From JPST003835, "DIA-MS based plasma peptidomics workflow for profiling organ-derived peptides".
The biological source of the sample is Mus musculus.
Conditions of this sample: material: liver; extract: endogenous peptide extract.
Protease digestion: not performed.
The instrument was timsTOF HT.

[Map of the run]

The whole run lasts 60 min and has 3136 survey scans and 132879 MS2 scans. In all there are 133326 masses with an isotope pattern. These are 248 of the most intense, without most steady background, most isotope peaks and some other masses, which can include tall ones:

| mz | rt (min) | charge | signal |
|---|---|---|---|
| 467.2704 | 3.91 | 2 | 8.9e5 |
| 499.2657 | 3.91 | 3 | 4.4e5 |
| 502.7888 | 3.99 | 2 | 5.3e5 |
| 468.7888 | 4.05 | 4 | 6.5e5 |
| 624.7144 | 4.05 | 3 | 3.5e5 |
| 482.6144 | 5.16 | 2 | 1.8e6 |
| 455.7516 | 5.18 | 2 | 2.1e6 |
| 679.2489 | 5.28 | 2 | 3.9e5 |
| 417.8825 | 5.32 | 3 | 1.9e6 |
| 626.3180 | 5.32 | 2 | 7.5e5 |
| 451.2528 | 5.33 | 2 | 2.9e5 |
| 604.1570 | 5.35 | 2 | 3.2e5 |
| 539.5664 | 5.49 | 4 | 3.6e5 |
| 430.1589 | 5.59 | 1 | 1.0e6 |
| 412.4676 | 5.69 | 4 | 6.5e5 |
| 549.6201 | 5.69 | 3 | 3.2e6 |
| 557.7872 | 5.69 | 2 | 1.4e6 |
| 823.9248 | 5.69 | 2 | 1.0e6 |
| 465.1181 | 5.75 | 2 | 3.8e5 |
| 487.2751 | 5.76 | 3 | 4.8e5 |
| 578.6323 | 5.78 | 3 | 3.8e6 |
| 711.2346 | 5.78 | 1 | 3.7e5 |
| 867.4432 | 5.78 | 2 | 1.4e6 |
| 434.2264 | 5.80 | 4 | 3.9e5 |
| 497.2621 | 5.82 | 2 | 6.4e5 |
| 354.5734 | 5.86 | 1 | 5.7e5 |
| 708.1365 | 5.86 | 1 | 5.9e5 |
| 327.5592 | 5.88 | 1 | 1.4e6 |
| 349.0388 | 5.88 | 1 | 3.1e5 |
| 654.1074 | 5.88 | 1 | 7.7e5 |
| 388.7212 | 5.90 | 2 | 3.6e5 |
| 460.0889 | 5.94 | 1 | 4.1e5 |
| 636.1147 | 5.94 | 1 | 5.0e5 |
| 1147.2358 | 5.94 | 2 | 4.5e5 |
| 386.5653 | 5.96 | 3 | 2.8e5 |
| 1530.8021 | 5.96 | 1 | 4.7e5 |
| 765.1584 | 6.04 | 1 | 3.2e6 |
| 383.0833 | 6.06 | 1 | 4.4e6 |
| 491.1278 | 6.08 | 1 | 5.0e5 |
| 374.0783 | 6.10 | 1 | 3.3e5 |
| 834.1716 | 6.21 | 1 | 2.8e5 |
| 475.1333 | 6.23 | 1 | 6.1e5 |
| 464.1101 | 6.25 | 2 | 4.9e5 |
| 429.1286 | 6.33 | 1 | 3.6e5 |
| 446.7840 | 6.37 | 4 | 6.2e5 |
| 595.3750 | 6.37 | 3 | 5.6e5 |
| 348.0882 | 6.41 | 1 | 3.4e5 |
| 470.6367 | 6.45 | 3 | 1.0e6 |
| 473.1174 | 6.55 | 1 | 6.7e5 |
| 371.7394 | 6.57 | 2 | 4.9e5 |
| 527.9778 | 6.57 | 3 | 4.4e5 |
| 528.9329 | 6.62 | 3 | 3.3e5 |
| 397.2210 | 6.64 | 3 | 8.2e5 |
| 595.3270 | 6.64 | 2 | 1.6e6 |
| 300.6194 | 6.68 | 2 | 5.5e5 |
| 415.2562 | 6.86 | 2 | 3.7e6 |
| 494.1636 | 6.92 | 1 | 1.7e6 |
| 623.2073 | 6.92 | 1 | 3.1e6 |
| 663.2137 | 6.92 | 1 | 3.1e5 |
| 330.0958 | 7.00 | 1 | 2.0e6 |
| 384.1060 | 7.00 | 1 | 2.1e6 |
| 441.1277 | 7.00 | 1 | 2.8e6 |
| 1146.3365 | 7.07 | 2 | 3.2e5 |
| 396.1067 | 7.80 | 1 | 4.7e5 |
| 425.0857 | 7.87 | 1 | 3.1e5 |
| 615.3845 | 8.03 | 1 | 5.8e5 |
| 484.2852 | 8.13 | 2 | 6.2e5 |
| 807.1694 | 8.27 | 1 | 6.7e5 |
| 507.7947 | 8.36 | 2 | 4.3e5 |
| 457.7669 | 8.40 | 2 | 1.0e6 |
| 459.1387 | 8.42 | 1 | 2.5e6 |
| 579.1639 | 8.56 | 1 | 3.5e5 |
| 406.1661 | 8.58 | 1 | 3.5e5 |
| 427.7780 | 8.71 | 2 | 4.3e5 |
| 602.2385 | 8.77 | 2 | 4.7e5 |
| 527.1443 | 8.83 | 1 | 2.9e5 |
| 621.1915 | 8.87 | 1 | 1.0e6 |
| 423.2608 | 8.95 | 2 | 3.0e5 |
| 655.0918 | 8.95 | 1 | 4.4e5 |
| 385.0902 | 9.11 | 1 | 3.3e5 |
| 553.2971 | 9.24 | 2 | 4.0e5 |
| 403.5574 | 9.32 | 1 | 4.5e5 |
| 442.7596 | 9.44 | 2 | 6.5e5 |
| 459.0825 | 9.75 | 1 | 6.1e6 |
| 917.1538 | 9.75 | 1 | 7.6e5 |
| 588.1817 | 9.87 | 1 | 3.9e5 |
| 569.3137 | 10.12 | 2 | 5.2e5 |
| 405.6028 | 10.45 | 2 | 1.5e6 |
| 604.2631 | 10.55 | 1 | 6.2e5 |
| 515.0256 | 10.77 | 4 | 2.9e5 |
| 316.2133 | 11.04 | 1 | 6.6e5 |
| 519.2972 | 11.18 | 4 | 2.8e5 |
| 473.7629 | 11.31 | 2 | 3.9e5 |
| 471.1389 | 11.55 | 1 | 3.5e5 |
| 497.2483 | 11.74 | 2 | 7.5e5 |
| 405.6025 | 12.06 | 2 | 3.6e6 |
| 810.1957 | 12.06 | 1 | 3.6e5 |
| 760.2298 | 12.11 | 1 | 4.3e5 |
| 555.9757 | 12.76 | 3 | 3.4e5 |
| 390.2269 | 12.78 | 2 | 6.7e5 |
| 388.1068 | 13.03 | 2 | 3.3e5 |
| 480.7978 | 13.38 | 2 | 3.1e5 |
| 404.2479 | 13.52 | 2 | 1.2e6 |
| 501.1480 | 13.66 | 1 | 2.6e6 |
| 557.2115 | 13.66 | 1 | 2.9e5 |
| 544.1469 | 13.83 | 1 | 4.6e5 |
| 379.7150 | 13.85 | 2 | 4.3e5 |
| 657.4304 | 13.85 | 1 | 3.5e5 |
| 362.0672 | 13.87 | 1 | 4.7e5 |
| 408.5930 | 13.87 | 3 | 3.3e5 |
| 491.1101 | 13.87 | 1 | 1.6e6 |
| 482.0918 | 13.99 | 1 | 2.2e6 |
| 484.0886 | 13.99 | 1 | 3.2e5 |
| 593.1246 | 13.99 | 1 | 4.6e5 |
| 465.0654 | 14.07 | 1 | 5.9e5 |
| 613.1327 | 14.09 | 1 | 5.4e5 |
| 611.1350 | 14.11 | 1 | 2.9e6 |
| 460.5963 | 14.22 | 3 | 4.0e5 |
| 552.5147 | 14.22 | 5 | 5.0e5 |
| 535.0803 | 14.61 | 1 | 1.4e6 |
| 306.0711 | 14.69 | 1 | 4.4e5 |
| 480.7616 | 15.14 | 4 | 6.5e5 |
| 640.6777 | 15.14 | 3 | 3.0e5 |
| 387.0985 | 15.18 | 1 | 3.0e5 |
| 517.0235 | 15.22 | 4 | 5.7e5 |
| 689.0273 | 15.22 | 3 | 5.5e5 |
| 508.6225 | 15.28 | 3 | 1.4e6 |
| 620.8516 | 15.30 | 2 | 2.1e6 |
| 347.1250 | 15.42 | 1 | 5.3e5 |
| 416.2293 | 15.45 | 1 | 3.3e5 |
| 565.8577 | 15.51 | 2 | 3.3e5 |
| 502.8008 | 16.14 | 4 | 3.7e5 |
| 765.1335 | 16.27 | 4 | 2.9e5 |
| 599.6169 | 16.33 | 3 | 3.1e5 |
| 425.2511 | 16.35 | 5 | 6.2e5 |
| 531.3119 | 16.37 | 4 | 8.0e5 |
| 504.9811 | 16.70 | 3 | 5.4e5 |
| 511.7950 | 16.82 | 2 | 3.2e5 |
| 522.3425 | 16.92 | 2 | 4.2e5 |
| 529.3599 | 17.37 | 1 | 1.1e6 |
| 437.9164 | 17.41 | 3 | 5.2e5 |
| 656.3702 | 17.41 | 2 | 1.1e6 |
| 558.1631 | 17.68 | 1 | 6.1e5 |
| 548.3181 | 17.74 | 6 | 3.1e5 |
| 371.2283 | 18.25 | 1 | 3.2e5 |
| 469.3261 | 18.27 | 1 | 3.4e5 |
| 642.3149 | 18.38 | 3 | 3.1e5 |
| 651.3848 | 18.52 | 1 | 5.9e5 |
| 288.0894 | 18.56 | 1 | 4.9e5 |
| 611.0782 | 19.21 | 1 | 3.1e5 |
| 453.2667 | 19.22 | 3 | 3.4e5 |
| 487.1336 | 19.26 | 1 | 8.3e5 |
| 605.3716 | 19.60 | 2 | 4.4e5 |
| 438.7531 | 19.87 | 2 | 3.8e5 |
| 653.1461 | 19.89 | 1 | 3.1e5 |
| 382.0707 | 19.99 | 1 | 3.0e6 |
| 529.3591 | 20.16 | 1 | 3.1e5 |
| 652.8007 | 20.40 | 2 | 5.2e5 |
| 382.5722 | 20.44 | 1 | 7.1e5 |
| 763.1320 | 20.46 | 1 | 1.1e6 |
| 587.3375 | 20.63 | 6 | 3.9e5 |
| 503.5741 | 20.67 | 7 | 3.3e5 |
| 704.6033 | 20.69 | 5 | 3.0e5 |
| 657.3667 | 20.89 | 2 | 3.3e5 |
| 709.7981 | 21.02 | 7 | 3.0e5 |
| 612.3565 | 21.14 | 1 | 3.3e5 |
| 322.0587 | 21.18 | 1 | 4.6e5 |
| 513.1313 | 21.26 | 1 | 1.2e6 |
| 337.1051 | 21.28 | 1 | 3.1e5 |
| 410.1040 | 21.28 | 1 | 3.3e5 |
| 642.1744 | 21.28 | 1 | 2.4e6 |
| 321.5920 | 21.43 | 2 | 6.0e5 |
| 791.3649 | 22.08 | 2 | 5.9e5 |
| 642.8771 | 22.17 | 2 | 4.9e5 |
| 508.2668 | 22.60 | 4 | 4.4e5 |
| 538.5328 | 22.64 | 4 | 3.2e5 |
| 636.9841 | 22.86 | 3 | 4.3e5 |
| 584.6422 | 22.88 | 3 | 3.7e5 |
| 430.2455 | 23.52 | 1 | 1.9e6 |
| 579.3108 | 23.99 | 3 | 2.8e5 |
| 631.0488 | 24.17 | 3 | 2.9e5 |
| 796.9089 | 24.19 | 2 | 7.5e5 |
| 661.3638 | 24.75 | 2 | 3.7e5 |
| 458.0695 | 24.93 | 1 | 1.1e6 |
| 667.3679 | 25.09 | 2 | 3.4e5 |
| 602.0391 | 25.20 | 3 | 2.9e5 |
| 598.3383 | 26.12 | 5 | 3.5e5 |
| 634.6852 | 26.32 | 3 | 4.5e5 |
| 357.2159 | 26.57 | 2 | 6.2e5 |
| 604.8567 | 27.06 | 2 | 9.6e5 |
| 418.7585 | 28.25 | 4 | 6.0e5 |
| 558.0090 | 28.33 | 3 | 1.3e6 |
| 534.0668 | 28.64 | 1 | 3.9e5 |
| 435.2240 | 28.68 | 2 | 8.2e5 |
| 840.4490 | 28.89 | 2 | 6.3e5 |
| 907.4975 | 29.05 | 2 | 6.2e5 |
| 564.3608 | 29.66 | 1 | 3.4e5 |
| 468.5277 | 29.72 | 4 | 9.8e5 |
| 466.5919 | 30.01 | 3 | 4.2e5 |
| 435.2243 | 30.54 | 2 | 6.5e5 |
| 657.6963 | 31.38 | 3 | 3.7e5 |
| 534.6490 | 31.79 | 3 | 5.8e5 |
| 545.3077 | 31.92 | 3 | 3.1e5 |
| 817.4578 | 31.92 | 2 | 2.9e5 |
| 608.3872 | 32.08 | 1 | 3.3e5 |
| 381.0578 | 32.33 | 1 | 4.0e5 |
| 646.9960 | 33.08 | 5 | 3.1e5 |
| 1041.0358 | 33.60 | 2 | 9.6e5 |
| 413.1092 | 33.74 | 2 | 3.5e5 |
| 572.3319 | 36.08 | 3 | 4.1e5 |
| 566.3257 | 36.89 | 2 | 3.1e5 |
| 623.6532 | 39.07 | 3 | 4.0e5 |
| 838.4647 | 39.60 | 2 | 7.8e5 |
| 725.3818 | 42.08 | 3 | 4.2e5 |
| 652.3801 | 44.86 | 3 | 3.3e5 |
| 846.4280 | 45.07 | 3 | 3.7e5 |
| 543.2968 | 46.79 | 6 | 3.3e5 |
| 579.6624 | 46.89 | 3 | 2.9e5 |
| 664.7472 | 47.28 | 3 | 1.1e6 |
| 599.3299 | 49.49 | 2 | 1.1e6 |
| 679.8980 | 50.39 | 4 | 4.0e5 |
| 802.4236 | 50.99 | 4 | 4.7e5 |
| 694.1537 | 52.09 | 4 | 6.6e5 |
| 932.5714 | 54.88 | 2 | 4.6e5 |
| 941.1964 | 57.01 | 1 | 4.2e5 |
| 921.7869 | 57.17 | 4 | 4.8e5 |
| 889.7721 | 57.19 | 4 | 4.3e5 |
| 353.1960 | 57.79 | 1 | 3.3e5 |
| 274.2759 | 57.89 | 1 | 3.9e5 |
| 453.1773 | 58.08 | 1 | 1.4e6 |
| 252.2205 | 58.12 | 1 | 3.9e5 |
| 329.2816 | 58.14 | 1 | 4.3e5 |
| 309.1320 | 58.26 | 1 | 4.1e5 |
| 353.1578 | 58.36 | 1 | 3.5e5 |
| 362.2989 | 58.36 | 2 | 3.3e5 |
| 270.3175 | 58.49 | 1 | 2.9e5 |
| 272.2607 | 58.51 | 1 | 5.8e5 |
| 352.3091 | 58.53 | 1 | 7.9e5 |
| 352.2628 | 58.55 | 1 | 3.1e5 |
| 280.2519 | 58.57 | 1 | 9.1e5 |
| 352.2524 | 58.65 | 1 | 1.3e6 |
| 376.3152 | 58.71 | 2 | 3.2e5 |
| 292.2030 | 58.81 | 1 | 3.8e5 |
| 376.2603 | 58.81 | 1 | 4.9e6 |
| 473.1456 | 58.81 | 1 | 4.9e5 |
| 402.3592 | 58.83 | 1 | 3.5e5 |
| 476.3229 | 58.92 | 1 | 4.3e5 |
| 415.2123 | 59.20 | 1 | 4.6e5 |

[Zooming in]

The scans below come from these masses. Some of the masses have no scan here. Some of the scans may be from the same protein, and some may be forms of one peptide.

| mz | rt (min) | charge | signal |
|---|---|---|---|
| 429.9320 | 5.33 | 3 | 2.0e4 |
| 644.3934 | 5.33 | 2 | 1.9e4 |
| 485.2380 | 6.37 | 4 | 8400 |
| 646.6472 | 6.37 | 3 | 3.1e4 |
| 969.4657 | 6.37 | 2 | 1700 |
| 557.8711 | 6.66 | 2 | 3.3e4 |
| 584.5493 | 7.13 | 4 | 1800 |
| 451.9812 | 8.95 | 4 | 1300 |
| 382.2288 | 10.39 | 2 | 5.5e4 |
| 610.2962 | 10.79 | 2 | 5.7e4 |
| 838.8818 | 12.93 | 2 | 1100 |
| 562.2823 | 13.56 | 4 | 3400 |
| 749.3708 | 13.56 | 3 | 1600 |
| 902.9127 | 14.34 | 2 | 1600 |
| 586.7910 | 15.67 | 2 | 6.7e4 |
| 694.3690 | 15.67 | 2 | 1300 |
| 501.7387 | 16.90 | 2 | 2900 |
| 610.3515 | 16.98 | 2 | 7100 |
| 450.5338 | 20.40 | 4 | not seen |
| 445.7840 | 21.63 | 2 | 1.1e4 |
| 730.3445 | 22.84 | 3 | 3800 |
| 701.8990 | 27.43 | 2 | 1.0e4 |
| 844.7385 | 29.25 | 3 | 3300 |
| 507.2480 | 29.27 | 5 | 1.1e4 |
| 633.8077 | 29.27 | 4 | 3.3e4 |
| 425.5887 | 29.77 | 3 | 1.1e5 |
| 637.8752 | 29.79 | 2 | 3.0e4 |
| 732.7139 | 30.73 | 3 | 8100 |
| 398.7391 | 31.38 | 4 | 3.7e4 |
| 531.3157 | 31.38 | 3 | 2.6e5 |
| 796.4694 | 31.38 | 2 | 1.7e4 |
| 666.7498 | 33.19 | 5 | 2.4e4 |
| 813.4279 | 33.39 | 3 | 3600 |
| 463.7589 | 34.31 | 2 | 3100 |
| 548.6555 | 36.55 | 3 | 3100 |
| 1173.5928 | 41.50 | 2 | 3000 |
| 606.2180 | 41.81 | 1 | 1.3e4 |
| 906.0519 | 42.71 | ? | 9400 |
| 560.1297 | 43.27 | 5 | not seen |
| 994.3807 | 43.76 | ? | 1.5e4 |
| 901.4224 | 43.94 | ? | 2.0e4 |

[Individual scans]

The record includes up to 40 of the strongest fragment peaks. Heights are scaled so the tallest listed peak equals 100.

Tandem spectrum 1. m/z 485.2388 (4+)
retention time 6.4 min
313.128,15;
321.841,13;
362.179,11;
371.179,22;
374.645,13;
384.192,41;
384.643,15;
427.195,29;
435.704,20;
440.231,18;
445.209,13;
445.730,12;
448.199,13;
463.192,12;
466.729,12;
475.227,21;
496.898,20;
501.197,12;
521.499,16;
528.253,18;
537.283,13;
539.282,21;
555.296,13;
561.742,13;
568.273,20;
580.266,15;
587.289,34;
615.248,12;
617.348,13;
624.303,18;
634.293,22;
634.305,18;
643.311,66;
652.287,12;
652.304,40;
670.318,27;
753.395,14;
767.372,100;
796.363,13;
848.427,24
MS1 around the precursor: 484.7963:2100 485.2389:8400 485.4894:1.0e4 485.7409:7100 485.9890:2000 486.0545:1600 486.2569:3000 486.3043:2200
Fragment matches: {"y4": 427.195, "y5 +K": 555.296, "y6 +D": 670.318, "y7 +P": 767.372, "y7^2": 384.192, "y9^3 +PV": 321.841, "b7": 643.311, "y5-18": 537.283, "y6-18": 652.304, "y8-18": 848.427, "b6-18": 568.273, "b10-18^2": 435.704, "KSHS internal": 440.231}
Proposed sequence: SPKGSEGSGTSPVPDKSHSP (0.90)

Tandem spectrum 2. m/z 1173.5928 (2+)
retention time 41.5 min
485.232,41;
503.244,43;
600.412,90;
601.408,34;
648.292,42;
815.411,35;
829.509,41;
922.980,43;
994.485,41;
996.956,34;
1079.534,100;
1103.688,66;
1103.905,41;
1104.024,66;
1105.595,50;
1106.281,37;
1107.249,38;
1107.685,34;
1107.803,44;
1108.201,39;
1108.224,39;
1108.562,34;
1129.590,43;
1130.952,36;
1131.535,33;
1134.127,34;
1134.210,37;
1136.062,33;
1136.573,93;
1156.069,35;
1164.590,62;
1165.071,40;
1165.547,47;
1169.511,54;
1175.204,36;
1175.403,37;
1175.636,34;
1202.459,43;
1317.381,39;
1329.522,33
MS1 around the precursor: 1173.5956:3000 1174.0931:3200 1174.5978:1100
Fragment matches: {"y6": 600.412, "y9 +SAA": 829.509, "b6": 503.244, "b12": 1169.511, "b20^2": 994.485, "b22^2 +GI": 1079.534, "b23^2 +L": 1136.062, "b6-18": 485.232, "b7-18": 648.292, "precursor-18^2": 1164.590, "precursor-17^2": 1165.071}
Proposed sequence: SSASGIYGNFGQANYSAAKLGILG (0.90)

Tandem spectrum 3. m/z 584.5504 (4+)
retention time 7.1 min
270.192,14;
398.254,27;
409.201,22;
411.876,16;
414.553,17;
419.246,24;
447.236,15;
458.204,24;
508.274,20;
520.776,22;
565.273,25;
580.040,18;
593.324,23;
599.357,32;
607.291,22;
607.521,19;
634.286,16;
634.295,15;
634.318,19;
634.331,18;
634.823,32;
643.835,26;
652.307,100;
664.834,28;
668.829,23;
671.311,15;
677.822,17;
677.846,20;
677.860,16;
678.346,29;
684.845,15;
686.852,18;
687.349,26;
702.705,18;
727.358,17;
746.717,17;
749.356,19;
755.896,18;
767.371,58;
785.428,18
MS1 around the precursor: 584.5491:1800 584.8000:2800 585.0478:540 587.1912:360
Fragment matches: {"y7": 767.371, "b2 +RL": 270.192, "b3 +Q": 398.254, "b10^2": 520.776, "b14^2": 686.852, "y6-18": 652.307, "y7-18": 749.356, "b13-18^2": 634.318, "b13-17^2": 634.823, "b14-18^2": 677.846, "precursor-18^4": 580.040, "PDKSH internal": 565.273, "b14-18^2 isotope": 678.346, "b14^2 isotope": 687.349}
Proposed sequence: RLQSPKGSEGSGTSPVPDKSHSP (0.60); none of these (0.40)

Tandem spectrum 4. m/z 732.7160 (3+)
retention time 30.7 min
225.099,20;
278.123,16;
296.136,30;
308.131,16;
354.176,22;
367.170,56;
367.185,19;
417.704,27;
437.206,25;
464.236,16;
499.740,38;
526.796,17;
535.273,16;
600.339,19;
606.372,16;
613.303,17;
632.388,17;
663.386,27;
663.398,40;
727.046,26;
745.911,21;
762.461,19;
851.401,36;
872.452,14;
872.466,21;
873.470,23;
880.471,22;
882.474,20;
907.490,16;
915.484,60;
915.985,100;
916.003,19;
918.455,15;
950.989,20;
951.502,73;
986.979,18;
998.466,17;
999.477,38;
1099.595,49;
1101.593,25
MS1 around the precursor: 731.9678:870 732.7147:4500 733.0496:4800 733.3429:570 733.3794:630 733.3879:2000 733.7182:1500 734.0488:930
Fragment matches: {"y4": 437.206, "y8": 872.466, "y11 +GAV": 1099.595, "y19^2": 915.484, "y20^2 +A": 950.989, "b2 +SH": 225.099, "b3 +A": 296.136, "b4 +A": 367.170, "b6 +PA": 535.273, "b8^2 +AT": 354.176, "b10 +SG": 851.401, "b11 +F": 998.466, "b11^2": 499.740, "b14^2 +VGA": 613.303, "b19^2": 880.471, "b3-18": 278.123, "precursor-17^3": 727.046, "y8 isotope": 873.470, "y19^2 isotope": 915.985}
Proposed sequence: SHAAPAATSGFVGAVGHKLPSFS (0.99)

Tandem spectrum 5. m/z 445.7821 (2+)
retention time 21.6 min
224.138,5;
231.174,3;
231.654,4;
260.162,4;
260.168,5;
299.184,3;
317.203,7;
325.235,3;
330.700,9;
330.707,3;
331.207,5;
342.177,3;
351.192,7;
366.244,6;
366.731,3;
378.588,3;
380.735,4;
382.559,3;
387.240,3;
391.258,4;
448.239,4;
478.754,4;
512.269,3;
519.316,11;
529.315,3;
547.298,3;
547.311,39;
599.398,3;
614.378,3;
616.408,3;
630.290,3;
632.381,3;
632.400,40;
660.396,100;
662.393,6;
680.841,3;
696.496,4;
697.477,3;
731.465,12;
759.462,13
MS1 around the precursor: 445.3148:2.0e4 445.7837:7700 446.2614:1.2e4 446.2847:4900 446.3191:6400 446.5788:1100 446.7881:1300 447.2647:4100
Fragment matches: {"y2 +VL": 231.174, "b3 +GHR": 351.192, "b4 +P": 448.239, "b5 +V": 547.311, "b6 +L": 660.396, "b6^2": 330.700, "b7 +V": 759.462, "a5": 519.316, "a6": 632.400, "a7": 731.465}
Proposed sequence: GHRPVLVL (0.98)

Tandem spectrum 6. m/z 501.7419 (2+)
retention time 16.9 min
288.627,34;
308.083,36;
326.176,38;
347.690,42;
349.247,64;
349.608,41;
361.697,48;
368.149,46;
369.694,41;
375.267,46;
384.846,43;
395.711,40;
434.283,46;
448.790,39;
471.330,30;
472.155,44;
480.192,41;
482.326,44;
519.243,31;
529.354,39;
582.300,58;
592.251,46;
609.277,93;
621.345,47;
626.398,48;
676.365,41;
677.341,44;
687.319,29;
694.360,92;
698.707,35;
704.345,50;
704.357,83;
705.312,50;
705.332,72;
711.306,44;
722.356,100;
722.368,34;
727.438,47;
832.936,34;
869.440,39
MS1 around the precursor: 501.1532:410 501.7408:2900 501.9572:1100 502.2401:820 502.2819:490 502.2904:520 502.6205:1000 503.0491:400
Fragment matches: {"b6": 609.277, "b7 +L": 722.356, "b8 +F": 869.440, "b6-17": 592.251, "b7-18": 704.345, "b7-17": 705.332, "a7": 694.360}
Proposed sequence: QQHGTGLFD (0.85); none of these (0.15)

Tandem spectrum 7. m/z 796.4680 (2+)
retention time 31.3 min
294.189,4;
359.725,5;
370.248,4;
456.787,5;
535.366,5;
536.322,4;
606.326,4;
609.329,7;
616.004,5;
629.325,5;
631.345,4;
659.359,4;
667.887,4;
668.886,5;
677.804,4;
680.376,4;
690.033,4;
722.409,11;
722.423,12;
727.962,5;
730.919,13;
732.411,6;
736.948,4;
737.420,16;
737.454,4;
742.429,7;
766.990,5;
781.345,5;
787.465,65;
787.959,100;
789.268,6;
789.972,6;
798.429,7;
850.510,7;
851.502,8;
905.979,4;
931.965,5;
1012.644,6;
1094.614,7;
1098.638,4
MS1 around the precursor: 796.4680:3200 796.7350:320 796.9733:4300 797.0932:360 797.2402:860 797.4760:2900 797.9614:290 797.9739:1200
Fragment matches: {"y5": 609.329, "y6 +K": 737.420, "y7 +L": 850.510, "y9 +MI": 1094.614, "b3 +QKL": 370.248, "b6 +QMI": 742.429, "b9 +LKD": 1098.638, "b10^2 +Y": 631.345, "b12^2 +AK": 730.919, "b12-17^2": 722.409, "precursor-18^2": 787.465, "precursor-17^2": 787.959}
Proposed sequence: QKLQMILKDYAKL (0.99)

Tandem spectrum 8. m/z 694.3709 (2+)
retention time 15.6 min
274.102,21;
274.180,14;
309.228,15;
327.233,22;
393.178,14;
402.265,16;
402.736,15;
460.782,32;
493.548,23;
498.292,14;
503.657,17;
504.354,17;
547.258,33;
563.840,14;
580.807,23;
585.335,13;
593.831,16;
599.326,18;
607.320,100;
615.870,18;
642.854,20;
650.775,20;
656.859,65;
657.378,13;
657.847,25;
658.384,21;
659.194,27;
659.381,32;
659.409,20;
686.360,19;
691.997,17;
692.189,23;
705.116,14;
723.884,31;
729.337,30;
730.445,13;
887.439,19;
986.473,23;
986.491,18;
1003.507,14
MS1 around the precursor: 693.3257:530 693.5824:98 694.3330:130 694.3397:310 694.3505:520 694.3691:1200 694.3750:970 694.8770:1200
Fragment matches: {"y3 +VVG": 274.180, "y4 +K": 402.265, "y7 +SVA": 659.409, "y8 +A": 730.445, "y10^2 +HQ": 498.292, "b4": 393.178, "b7 +HQA": 729.337, "b10 +SVA": 986.473, "b12^2 +KV": 607.320, "b13^2 +V": 656.859}
Proposed sequence: GSFTHQASVAKVVG (0.99)

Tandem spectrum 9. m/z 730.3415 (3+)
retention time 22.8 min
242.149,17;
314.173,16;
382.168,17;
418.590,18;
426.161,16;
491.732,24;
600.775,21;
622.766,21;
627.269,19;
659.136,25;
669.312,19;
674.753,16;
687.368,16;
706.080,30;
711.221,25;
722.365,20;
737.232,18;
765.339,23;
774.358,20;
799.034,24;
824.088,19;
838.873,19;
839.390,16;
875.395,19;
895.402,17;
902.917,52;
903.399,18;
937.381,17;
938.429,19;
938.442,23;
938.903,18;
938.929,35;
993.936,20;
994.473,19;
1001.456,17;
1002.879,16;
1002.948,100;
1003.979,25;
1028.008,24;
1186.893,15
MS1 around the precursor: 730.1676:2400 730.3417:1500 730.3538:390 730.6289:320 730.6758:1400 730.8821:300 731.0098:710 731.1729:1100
Fragment matches: {"y13^2": 774.358, "y14^2 +E": 838.873, "y16^2 +GA": 902.917, "y17^2 +A": 938.429, "y18^2 +E": 1002.948, "b3 +AIE": 314.173, "y18-18^2": 993.936, "y17^2 isotope": 938.929}
Proposed sequence: AIEAGAEDVKEAEDEEEKNL (0.90)

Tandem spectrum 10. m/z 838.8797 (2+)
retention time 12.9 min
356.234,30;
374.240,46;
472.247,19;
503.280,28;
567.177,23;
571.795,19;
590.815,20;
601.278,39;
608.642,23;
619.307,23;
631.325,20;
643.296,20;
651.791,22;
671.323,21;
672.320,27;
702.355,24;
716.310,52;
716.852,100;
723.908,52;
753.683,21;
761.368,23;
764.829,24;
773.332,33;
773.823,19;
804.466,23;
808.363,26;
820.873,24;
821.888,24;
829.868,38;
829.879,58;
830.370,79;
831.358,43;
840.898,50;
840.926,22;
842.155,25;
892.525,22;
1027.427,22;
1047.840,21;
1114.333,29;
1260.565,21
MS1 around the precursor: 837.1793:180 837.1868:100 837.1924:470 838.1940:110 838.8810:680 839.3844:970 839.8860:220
Fragment matches: {"y3 +KNL": 374.240, "y4 +E": 503.280, "y6 +EE": 761.368, "b5": 601.278, "b6 +A": 672.320, "b12^2": 716.310, "b13^2 +N": 773.332, "b9-18": 1027.427, "precursor-18^2": 829.868, "precursor-17^2": 830.370}
Proposed sequence: EDVKEAEDEEEKNL (0.99)

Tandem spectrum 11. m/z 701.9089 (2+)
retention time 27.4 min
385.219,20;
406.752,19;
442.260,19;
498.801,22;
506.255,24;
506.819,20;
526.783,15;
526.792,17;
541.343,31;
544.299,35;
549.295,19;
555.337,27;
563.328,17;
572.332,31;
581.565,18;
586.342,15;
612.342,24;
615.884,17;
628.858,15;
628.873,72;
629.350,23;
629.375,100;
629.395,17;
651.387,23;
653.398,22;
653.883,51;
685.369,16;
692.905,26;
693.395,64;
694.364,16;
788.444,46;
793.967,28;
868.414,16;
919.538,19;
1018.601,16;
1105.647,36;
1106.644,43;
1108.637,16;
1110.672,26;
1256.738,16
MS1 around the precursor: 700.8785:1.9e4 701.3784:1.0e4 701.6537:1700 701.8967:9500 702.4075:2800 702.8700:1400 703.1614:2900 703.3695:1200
Fragment matches: {"y7": 919.538, "y8 +V": 1018.601, "y9 +S": 1105.647, "b8^2": 442.260, "b9^2 +L": 498.801, "b10^2 +L": 555.337, "b11 +F": 1256.738, "b11^2": 628.873, "precursor-18^2": 692.905, "precursor-17^2": 693.395, "RDL internal": 385.219, "b11^2 isotope": 629.375, "y9 isotope": 1106.644}
Proposed sequence: PTVSVKRDLLFQ (0.99)

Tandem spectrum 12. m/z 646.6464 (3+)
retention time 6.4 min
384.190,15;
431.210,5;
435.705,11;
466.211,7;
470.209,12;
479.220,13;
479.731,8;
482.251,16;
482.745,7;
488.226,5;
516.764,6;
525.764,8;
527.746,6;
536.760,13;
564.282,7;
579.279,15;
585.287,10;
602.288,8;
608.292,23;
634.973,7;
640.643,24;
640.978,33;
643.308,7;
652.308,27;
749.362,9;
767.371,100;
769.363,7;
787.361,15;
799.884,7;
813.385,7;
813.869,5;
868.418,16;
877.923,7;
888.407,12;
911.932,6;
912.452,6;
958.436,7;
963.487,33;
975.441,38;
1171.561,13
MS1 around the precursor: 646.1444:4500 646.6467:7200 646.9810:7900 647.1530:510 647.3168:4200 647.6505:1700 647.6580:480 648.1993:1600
Same neutral mass as scan 1, at another charge and at about the same time. Shared peaks include scan 1's b7, y7 and y7^2.
Fragment matches: {"y7": 767.371, "y7^2": 384.190, "y9 +PV": 963.487, "y9^2": 482.251, "y10^2 +S": 525.764, "y17^2": 813.385, "y18^3 +K": 585.287, "b7": 643.308, "b9 +SG": 787.361, "b10 +T": 888.407, "b11 +S": 975.441, "b11^2": 488.226, "b13 +PV": 1171.561, "b17^2": 799.884, "b18^2 +H": 868.418, "b19^2 +S": 911.932, "y6-18": 652.308, "y7-18": 749.362, "y10-18^2": 516.764, "b9-18": 769.363, "b10-18^2": 435.705, "b11-18^2": 479.220, "b12-18^2": 527.746, "precursor-18^3": 640.643, "precursor-17^3": 640.978}
Proposed sequence: SPKGSEGSGTSPVPDKSHSP (0.90)

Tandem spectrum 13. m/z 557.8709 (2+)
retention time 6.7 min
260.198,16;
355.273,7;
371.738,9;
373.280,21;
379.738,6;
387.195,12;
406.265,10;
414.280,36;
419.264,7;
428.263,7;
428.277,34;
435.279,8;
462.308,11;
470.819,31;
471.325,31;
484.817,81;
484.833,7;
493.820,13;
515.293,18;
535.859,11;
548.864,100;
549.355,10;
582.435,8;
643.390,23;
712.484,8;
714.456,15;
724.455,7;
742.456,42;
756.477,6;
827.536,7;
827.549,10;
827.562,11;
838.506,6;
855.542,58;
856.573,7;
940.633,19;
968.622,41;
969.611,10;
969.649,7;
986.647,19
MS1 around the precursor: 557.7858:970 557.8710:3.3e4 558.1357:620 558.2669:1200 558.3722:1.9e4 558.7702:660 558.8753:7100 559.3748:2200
Fragment matches: {"y2 +LK": 260.198, "y3 +L": 373.280, "b3 +[+42.0106]-TSR": 387.195, "b4 +K": 515.293, "b5 +K": 643.390, "b6 +V": 742.456, "b6^2": 371.738, "b7 +L": 855.542, "b7^2": 428.277, "b8 +L": 968.622, "b8^2": 484.817, "y3-18": 355.273, "b6-18": 724.455, "b7-17": 838.506, "b7-18^2": 419.264, "a7": 827.549, "a8": 940.633, "precursor-18^2": 548.864, "precursor-17^2": 549.355}
Proposed sequence: [+42.0106]-TSRKKVLLK (0.99)

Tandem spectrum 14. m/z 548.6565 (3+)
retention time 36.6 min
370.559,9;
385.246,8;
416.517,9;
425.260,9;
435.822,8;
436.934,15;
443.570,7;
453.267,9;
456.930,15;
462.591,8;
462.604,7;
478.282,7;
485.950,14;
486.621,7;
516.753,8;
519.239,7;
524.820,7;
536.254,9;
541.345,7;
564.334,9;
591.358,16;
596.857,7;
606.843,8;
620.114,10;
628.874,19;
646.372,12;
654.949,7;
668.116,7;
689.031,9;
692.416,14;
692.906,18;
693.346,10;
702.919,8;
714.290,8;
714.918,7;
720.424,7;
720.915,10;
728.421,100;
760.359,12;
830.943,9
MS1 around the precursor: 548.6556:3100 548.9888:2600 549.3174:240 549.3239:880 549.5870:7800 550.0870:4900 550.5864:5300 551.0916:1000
Fragment matches: {"b11^2": 628.874, "b12^2 +Q": 692.906, "b13^2 +A": 728.421, "y13-17^2": 714.918}
Proposed sequence: PTVSVKRDLLFQALG (0.60); none of these (0.40)

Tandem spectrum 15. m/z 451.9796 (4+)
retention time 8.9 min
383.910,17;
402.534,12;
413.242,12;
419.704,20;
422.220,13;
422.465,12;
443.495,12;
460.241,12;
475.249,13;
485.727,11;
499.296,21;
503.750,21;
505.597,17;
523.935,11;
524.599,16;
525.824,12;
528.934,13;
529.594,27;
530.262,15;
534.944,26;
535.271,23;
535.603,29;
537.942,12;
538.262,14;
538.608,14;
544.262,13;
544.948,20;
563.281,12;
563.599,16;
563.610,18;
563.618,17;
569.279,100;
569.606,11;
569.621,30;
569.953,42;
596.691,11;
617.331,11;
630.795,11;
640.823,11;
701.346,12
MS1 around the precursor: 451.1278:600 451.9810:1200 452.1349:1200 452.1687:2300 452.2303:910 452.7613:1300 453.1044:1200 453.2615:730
Fragment matches: {"y13^3": 535.603, "y14^3 +T": 569.279, "b5": 499.296}
Proposed sequence: VTRAAWDHMKKQNYG (0.60); none of these (0.40)

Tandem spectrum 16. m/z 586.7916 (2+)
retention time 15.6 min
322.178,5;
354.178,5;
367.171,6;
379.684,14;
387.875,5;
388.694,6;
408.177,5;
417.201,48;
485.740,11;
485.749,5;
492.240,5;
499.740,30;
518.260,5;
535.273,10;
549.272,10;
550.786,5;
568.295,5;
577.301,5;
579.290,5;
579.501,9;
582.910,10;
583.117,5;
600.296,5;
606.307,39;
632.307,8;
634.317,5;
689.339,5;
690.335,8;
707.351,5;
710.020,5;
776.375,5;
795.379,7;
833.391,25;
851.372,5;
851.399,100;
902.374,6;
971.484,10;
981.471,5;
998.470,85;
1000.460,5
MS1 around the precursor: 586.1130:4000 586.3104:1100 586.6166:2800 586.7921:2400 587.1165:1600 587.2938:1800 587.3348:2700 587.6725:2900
Compared with scan 4, the neutral mass is about 1023.56 Da lighter. The peaks in common include that scan's b4, b6, b8^2, b10, b11 and b11^2.
Fragment matches: {"y3 +FVG": 322.178, "b4": 367.171, "b6 +PA": 535.273, "b7 +A": 606.307, "b8 +T": 707.351, "b8^2": 354.178, "b10 +SG": 851.399, "b11 +F": 998.470, "b11^2": 499.740, "b12^2 +V": 549.272, "b8-18": 689.339, "b9-18": 776.375, "b9-18^2": 388.694, "b10-18": 833.391, "b10-18^2": 417.201}
Proposed sequence: SHAAPAATSGFVG (0.99)

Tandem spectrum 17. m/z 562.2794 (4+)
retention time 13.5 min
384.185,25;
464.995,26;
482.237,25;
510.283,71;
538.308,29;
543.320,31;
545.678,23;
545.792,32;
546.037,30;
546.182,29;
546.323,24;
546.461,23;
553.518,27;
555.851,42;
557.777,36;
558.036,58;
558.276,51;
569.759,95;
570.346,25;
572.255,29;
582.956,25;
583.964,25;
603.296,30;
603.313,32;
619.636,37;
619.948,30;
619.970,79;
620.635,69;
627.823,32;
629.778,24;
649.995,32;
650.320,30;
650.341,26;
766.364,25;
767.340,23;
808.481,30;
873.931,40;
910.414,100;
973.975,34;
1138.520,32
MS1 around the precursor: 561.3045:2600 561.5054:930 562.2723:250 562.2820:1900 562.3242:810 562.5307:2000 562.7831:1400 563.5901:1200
Fragment matches: {"y4": 603.296, "y5 +Y": 766.364, "y7 +GS": 910.414, "y9 +PM": 1138.520, "y9^2": 569.759, "y15^2": 873.931, "y15^3": 582.956, "b12^2": 603.313, "b5-18": 482.237, "b10-18^2": 510.283, "b11-18^2": 545.792, "precursor-18^4": 557.777}
Proposed sequence: QTAAQVGRPQAPMGSYQRHY (0.90)

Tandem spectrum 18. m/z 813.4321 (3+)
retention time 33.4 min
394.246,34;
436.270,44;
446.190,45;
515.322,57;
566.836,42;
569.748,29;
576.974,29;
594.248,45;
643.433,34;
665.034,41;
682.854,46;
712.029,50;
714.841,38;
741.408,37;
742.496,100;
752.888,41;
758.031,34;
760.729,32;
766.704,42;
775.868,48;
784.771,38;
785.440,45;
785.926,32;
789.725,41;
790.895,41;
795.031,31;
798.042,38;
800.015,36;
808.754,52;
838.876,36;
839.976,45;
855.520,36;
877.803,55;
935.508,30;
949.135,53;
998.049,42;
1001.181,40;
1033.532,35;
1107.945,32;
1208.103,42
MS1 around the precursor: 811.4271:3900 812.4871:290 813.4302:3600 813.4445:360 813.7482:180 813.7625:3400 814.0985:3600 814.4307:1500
Fragment matches: {"y4": 515.322, "y5 +K": 643.433, "y6 +V": 742.496, "y7^2 +E": 436.270, "y20^3": 741.408, "b4": 446.190, "b15-17^2": 775.868}
Proposed sequence: [+42.0106]-SSTQFNKGPSYGLSAEVKNRLL (0.60); none of these (0.40)

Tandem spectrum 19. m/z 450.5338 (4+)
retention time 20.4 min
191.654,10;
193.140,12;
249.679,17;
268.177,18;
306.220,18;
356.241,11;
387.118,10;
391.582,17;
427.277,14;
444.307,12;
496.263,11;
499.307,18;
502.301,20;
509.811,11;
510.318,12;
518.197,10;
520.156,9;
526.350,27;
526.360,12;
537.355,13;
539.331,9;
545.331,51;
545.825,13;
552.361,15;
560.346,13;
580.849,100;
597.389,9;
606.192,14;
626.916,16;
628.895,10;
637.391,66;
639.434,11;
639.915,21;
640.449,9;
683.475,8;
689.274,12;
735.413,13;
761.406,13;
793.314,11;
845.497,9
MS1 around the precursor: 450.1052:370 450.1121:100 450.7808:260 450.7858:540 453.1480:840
Fragment matches: {"y8^2": 509.811, "y9^2 +A": 545.331, "y10^2 +A": 580.849, "y11^2 +L": 637.391, "b3 +ARK": 356.241, "b4 +A": 427.277, "b5 +V": 526.350, "b6 +L": 639.434}
Proposed sequence: ARKAVLAALKERGLFR (0.90)

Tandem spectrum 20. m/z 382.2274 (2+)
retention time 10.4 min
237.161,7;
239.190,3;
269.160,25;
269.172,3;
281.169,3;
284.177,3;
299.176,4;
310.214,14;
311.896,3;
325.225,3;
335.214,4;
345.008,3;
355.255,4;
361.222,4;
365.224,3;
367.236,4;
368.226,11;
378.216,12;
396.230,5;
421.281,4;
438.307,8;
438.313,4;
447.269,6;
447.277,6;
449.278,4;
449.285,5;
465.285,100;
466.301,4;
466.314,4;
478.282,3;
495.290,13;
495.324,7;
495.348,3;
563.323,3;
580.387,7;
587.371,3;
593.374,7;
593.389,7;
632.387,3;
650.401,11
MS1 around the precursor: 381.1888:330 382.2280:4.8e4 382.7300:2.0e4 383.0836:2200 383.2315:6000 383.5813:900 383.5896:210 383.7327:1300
Fragment matches: no ion series assigned
Proposed sequence: no peptide assigned

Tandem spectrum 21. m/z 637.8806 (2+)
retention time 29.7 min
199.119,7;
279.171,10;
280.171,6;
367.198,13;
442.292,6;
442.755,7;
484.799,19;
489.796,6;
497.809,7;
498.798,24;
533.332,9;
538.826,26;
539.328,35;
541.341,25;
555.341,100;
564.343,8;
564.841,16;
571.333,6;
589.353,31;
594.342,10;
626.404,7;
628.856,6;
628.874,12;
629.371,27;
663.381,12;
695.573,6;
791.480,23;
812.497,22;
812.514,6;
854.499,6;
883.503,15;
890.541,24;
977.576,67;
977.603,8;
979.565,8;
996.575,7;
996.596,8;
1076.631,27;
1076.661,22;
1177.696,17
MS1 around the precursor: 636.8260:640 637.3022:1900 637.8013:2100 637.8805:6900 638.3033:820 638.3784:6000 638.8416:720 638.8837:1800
Relative to scan 11, the neutral mass is about 128.06 Da lighter. The peaks in common include scan 11's b9^2 and b10^2. Shifted by that mass: that scan's y7 to 791.480 (y6 here), y8 to 890.541 (y7 here), y9 to 977.576 (y8 here).
Fragment matches: {"y2 +LF": 279.171, "y5 +RDL": 663.381, "y6 +K": 791.480, "y7 +V": 890.541, "y8 +S": 977.576, "y9 +V": 1076.661, "y9^2": 538.826, "y10 +T": 1177.696, "y10^2": 589.353, "b8": 883.503, "b9 +L": 996.575, "b9^2": 498.798, "b10^2 +L": 555.341, "b3-18": 280.171, "b4-18": 367.198, "b9-17": 979.565, "b9-18^2": 489.796, "precursor-18^2": 628.874, "precursor-17^2": 629.371, "y9^2 isotope": 539.328}
Proposed sequence: PTVSVKRDLLF (0.99)

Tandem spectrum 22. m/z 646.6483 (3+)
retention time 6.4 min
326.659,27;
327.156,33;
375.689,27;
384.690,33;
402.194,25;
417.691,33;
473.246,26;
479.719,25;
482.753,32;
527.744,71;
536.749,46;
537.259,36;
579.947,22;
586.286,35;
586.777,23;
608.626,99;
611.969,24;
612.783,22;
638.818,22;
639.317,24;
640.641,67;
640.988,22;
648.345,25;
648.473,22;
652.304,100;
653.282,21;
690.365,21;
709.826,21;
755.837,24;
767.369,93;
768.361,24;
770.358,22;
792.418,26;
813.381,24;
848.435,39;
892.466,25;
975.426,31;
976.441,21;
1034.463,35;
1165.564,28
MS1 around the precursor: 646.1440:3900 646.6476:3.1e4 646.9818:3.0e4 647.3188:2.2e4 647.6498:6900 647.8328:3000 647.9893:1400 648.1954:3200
Same precursor as scan 12 and at about the same time. Recurring here: scan 12's b11, y7 and y17^2.
Fragment matches: {"y7": 767.369, "y17^2": 813.381, "b6": 586.286, "b11": 975.426, "b12^2 +P": 536.749, "y6-18": 652.304, "y6-17": 653.282, "y6-18^2": 326.659, "y8-18": 848.435, "y9-18^2": 473.246, "y13-18^2": 639.317, "b11-17^2": 479.719, "b12-18^2": 527.744, "precursor-18^3": 640.641}
Proposed sequence: SPKGSEGSGTSPVPDKSHSP (0.90)

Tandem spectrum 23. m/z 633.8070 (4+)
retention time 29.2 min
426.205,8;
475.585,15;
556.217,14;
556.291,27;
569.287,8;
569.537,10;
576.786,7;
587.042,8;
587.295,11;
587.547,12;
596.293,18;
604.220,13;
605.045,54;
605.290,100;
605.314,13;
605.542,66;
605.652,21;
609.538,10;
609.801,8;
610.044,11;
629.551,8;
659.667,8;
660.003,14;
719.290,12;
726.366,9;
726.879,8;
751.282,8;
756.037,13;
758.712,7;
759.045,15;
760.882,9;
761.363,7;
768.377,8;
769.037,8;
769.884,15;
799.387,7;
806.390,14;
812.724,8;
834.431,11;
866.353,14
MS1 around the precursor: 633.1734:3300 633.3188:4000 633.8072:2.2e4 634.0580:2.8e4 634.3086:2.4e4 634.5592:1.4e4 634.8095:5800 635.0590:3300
Fragment matches: {"y5": 556.217, "y6 +Y": 719.290, "y7 +F": 866.353, "y19^3": 756.037, "b7^2": 426.205, "b10^2 +PKD": 596.293, "b12^2 +FL": 726.366, "b13^2 +S": 769.884, "b14^3 +K": 556.291, "b15^3 +F": 605.314, "b16^3 +Y": 659.667, "b20^3": 806.390, "b10-18^2": 587.295, "b13-18^2": 760.882, "b13-17^2": 761.363, "precursor-17^4": 629.551, "b15^3 isotope": 605.652, "b16^3 isotope": 660.003}
Proposed sequence: HETETPRPKDFLSKFYMGHDP (0.90)

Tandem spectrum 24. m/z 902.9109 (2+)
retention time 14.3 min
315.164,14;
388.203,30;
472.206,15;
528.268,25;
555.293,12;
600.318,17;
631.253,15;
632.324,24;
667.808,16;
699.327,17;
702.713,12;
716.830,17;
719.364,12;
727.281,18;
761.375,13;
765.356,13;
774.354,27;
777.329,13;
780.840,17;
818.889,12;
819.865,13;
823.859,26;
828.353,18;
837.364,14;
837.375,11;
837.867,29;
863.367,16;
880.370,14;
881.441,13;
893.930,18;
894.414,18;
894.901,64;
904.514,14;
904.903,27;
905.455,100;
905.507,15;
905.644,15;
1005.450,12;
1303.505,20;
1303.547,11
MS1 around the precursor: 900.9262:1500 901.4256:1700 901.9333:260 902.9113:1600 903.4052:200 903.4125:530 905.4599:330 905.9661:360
Fragment matches: {"y5": 632.324, "y6 +E": 761.375, "y8 +ED": 1005.450, "y12^2": 716.830, "y13^2 +D": 774.354, "b5": 472.206, "b15^2": 837.364, "y13-18^2": 765.356, "b15-18^2": 828.353}
Proposed sequence: GAEDVKEAEDEEEKNL (0.90)

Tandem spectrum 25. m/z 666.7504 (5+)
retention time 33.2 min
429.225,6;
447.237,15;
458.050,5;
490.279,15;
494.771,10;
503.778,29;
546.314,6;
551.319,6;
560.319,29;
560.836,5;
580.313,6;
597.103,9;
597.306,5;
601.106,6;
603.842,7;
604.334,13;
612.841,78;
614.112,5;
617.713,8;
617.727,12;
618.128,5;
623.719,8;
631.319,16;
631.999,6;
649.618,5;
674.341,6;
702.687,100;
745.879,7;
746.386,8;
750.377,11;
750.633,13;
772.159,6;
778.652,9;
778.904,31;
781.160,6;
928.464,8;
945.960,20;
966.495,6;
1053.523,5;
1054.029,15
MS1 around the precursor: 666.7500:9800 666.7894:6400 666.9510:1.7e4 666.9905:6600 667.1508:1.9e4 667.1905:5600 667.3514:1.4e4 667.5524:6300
Fragment matches: no ion series assigned
Proposed sequence: unidentified

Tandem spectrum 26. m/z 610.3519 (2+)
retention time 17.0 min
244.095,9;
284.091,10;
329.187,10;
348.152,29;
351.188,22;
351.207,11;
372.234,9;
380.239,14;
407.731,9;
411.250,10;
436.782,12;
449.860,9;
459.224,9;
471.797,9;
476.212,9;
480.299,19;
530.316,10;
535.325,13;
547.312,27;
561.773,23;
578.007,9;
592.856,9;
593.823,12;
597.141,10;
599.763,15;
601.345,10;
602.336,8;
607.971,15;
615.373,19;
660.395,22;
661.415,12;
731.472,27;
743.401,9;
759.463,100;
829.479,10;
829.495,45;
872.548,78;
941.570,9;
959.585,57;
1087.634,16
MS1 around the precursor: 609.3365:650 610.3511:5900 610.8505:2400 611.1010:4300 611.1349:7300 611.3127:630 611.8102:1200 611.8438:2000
Against scan 5, the neutral mass is about 329.14 Da heavier. The peaks in common include that scan's b3, b5, b6 and b7.
Fragment matches: {"y3 +SQN": 348.152, "b3 +GHR": 351.188, "b5 +PV": 547.312, "b6 +L": 660.395, "b7 +V": 759.463, "b7^2": 380.239, "b8 +L": 872.548, "b8^2": 436.782, "b9 +S": 959.585, "b9^2": 480.299, "b10 +Q": 1087.634, "y2-17": 244.095, "b9-18": 941.570, "b10-18^2": 535.325, "a7": 731.472, "precursor-18^2": 601.345}
Proposed sequence: GHRPVLVLSQN (0.99)

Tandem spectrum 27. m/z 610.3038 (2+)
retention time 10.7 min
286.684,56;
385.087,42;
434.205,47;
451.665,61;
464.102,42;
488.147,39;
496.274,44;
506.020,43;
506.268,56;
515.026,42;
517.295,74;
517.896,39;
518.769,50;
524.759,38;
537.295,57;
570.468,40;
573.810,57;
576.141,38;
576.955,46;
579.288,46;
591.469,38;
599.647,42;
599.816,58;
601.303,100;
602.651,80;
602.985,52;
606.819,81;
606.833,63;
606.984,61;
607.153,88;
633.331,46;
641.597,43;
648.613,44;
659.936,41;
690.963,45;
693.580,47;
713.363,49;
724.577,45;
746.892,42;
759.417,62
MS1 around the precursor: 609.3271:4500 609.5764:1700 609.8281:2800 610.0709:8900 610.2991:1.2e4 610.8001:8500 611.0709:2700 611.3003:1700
Fragment matches: {"y4": 506.268, "y6 +PR": 759.417, "precursor-18^2": 601.303}
Proposed sequence: ETETPRPKDF (0.60); none of these (0.40)

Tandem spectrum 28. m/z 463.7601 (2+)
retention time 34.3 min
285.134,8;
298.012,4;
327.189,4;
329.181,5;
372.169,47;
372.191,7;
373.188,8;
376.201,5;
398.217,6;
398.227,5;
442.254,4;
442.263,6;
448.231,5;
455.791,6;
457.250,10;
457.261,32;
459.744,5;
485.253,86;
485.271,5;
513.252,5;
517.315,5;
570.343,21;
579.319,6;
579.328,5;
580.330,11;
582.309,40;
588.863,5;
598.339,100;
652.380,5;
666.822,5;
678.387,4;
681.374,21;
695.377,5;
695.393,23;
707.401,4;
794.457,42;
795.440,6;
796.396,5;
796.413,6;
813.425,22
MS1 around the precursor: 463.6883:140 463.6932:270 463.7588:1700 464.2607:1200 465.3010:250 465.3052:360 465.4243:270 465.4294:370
Fragment matches: {"y3 +PVN": 329.181, "y4 +L": 442.263, "y5 +H": 579.328, "y7 +SF": 813.425, "b4": 485.253, "b5 +L": 598.339, "b6 +P": 695.393, "b7 +V": 794.457, "y7-17": 796.396, "y7-18^2": 398.217, "b5-18": 580.330, "a4": 457.261, "a5": 570.343, "FH internal": 285.134, "SFH internal": 372.169}
Proposed sequence: ISFHLPVN (0.99)

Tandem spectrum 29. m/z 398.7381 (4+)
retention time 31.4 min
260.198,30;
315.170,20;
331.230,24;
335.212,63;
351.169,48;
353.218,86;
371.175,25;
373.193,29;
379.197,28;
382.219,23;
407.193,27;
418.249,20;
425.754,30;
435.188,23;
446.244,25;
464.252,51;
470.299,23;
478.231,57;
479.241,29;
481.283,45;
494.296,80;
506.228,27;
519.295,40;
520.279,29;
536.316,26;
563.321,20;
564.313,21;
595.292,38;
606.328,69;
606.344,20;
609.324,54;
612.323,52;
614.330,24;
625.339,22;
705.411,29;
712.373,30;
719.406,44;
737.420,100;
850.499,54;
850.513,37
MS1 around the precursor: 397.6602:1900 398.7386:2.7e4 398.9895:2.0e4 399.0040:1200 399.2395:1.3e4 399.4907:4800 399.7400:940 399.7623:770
The same neutral mass as scan 7, in a different charge state and at about the same time. Shared peaks include scan 7's y5, y6 and y7.
Fragment matches: {"y2 +KL": 260.198, "y3 +A": 331.230, "y4 +Y": 494.296, "y5 +D": 609.324, "y6 +K": 737.420, "y7 +L": 850.499, "y7^2": 425.754, "b5^2": 315.170, "y6-18": 719.406, "b3-17": 353.218, "b4-17": 481.283, "b5-17": 612.323, "KDY internal": 407.193, "ILKD internal": 470.299, "KDYA internal": 478.231, "LKDY internal": 520.279}
Proposed sequence: QKLQMILKDYAKL (0.99)

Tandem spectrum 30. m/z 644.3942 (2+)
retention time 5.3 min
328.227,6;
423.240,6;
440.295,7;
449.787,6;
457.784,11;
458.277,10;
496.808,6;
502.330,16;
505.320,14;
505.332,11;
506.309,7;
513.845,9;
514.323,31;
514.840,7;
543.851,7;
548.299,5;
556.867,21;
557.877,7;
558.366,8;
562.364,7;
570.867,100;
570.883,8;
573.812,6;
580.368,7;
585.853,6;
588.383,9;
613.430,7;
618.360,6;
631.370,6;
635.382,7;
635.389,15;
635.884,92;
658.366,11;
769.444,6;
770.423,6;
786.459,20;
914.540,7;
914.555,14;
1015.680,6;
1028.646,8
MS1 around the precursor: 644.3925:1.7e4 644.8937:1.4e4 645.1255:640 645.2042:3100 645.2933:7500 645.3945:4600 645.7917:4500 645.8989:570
Fragment matches: {"y4": 502.330, "y8": 1015.680, "y9^2 +A": 543.851, "b6": 658.366, "b7 +K": 786.459, "b8 +K": 914.555, "b8^2": 457.784, "b9^2 +L": 514.323, "b10^2 +L": 570.867, "b7-17": 769.444, "b9-18^2": 505.320, "precursor-18^2": 635.382, "precursor-17^2": 635.884}
Proposed sequence: NSATRKKKLLE (0.99)

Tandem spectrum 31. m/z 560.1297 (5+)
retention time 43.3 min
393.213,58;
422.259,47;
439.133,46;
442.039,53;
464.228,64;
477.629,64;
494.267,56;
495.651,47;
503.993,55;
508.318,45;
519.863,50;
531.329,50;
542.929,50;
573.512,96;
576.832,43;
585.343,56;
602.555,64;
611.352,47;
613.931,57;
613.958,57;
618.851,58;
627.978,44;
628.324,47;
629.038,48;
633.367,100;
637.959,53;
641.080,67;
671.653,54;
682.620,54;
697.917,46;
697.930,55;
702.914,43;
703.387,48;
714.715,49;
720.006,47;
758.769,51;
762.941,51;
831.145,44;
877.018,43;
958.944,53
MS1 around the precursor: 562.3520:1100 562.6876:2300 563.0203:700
Fragment matches: no ion series assigned
Proposed sequence: no peptide assigned

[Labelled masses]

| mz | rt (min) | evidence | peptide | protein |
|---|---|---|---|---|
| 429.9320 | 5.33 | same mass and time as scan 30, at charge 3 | NSATRKKKLLE | Sptan1 |
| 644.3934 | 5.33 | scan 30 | NSATRKKKLLE | Sptan1 |
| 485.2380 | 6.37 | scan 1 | SPKGSEGSGTSPVPDKSHSP | Mrps2 |
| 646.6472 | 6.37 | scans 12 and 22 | SPKGSEGSGTSPVPDKSHSP | Mrps2 |
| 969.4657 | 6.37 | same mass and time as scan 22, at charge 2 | SPKGSEGSGTSPVPDKSHSP | Mrps2 |
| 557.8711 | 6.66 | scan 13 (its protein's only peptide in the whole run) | [+42.0106]-TSRKKVLLK | Rab7a (rests on one peptide) |
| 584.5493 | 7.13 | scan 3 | RLQSPKGSEGSGTSPVPDKSHSP (uncertain) | Mrps2, if the peptide is right |
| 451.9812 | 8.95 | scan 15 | VTRAAWDHMKKQNYG (uncertain) | Hsd17b4, if the peptide is right |
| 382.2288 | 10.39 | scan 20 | unlabelled | - |
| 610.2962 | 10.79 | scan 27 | ETETPRPKDF (uncertain) | Ndufa6, if the peptide is right |
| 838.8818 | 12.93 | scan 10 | EDVKEAEDEEEKNL | Taco1 |
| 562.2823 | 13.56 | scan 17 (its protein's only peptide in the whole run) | QTAAQVGRPQAPMGSYQRHY | Ncoa5 (rests on one peptide) |
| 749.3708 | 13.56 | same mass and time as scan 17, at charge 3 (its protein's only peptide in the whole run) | QTAAQVGRPQAPMGSYQRHY | Ncoa5 (rests on one peptide) |
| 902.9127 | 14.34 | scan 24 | GAEDVKEAEDEEEKNL | Taco1 |
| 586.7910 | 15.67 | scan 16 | SHAAPAATSGFVG | Hsd17b4 |
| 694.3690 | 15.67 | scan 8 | GSFTHQASVAKVVG | Tpp1 |
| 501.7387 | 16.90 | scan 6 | QQHGTGLFD | Tpp1 |
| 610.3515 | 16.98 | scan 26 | GHRPVLVLSQN | Cct3 |
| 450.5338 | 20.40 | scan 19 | ARKAVLAALKERGLFR | Vars1 |
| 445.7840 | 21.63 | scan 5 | GHRPVLVL | Cct3 |
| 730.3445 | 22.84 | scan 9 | AIEAGAEDVKEAEDEEEKNL | Taco1 |
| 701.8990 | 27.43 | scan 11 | PTVSVKRDLLFQ | Farsb |
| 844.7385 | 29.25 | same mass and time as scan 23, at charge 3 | HETETPRPKDFLSKFYMGHDP | Ndufa6 |
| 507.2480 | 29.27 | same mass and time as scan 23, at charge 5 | HETETPRPKDFLSKFYMGHDP | Ndufa6 |
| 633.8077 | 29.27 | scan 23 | HETETPRPKDFLSKFYMGHDP | Ndufa6 |
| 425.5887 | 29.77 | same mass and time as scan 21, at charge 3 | PTVSVKRDLLF | Farsb |
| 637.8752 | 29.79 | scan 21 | PTVSVKRDLLF | Farsb |
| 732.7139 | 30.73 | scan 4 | SHAAPAATSGFVGAVGHKLPSFS | Hsd17b4 |
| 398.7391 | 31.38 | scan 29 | QKLQMILKDYAKL | Hsd17b4 |
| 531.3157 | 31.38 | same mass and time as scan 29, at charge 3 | QKLQMILKDYAKL | Hsd17b4 |
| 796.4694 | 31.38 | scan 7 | QKLQMILKDYAKL | Hsd17b4 |
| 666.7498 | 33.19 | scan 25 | unlabelled | - |
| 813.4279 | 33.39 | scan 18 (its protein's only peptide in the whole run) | [+42.0106]-SSTQFNKGPSYGLSAEVKNRLL (uncertain) | Cnn2, if the peptide is right (rests on one peptide) |
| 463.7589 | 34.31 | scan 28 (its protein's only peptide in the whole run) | ISFHLPVN | Tmed10 (rests on one peptide) |
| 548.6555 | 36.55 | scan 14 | PTVSVKRDLLFQALG (uncertain) | Farsb, if the peptide is right |
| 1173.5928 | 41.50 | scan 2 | SSASGIYGNFGQANYSAAKLGILG | Hsd17b4 |
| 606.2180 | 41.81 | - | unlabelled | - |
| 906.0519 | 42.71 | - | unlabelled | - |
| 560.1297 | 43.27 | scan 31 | unlabelled | - |
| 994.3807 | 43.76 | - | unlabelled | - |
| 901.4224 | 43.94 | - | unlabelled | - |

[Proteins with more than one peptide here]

- Scans 2, 4, 7, 16 and 29: 4 peptides of Peroxisomal multifunctional enzyme type 2 (Hsd17b4, P51660). These scans cover residues 150-173, 313-335 and 723-735 of its 735 residues. Scan 15 may belong here too.
- Scans 5 and 26: 2 peptides of T-complex protein 1 subunit gamma (Cct3, P80318). These scans cover residues 3-13 of its 545 residues.
- Scans 6 and 8: 2 peptides of Tripeptidyl-peptidase 1 (Tpp1, O89023). These scans cover residues 248-261 and 508-516 of its 562 residues.
- Scans 9, 10 and 24: 3 peptides of Translational activator of cytochrome c oxidase 1 (Taco1, Q8K0Z7). These scans cover residues 207-226 of its 294 residues.
- Scans 11 and 21: 2 peptides of Phenylalanine--tRNA ligase beta subunit (Farsb, Q9WUA2). These scans cover residues 2-13 of its 589 residues. Scan 14 may belong here too.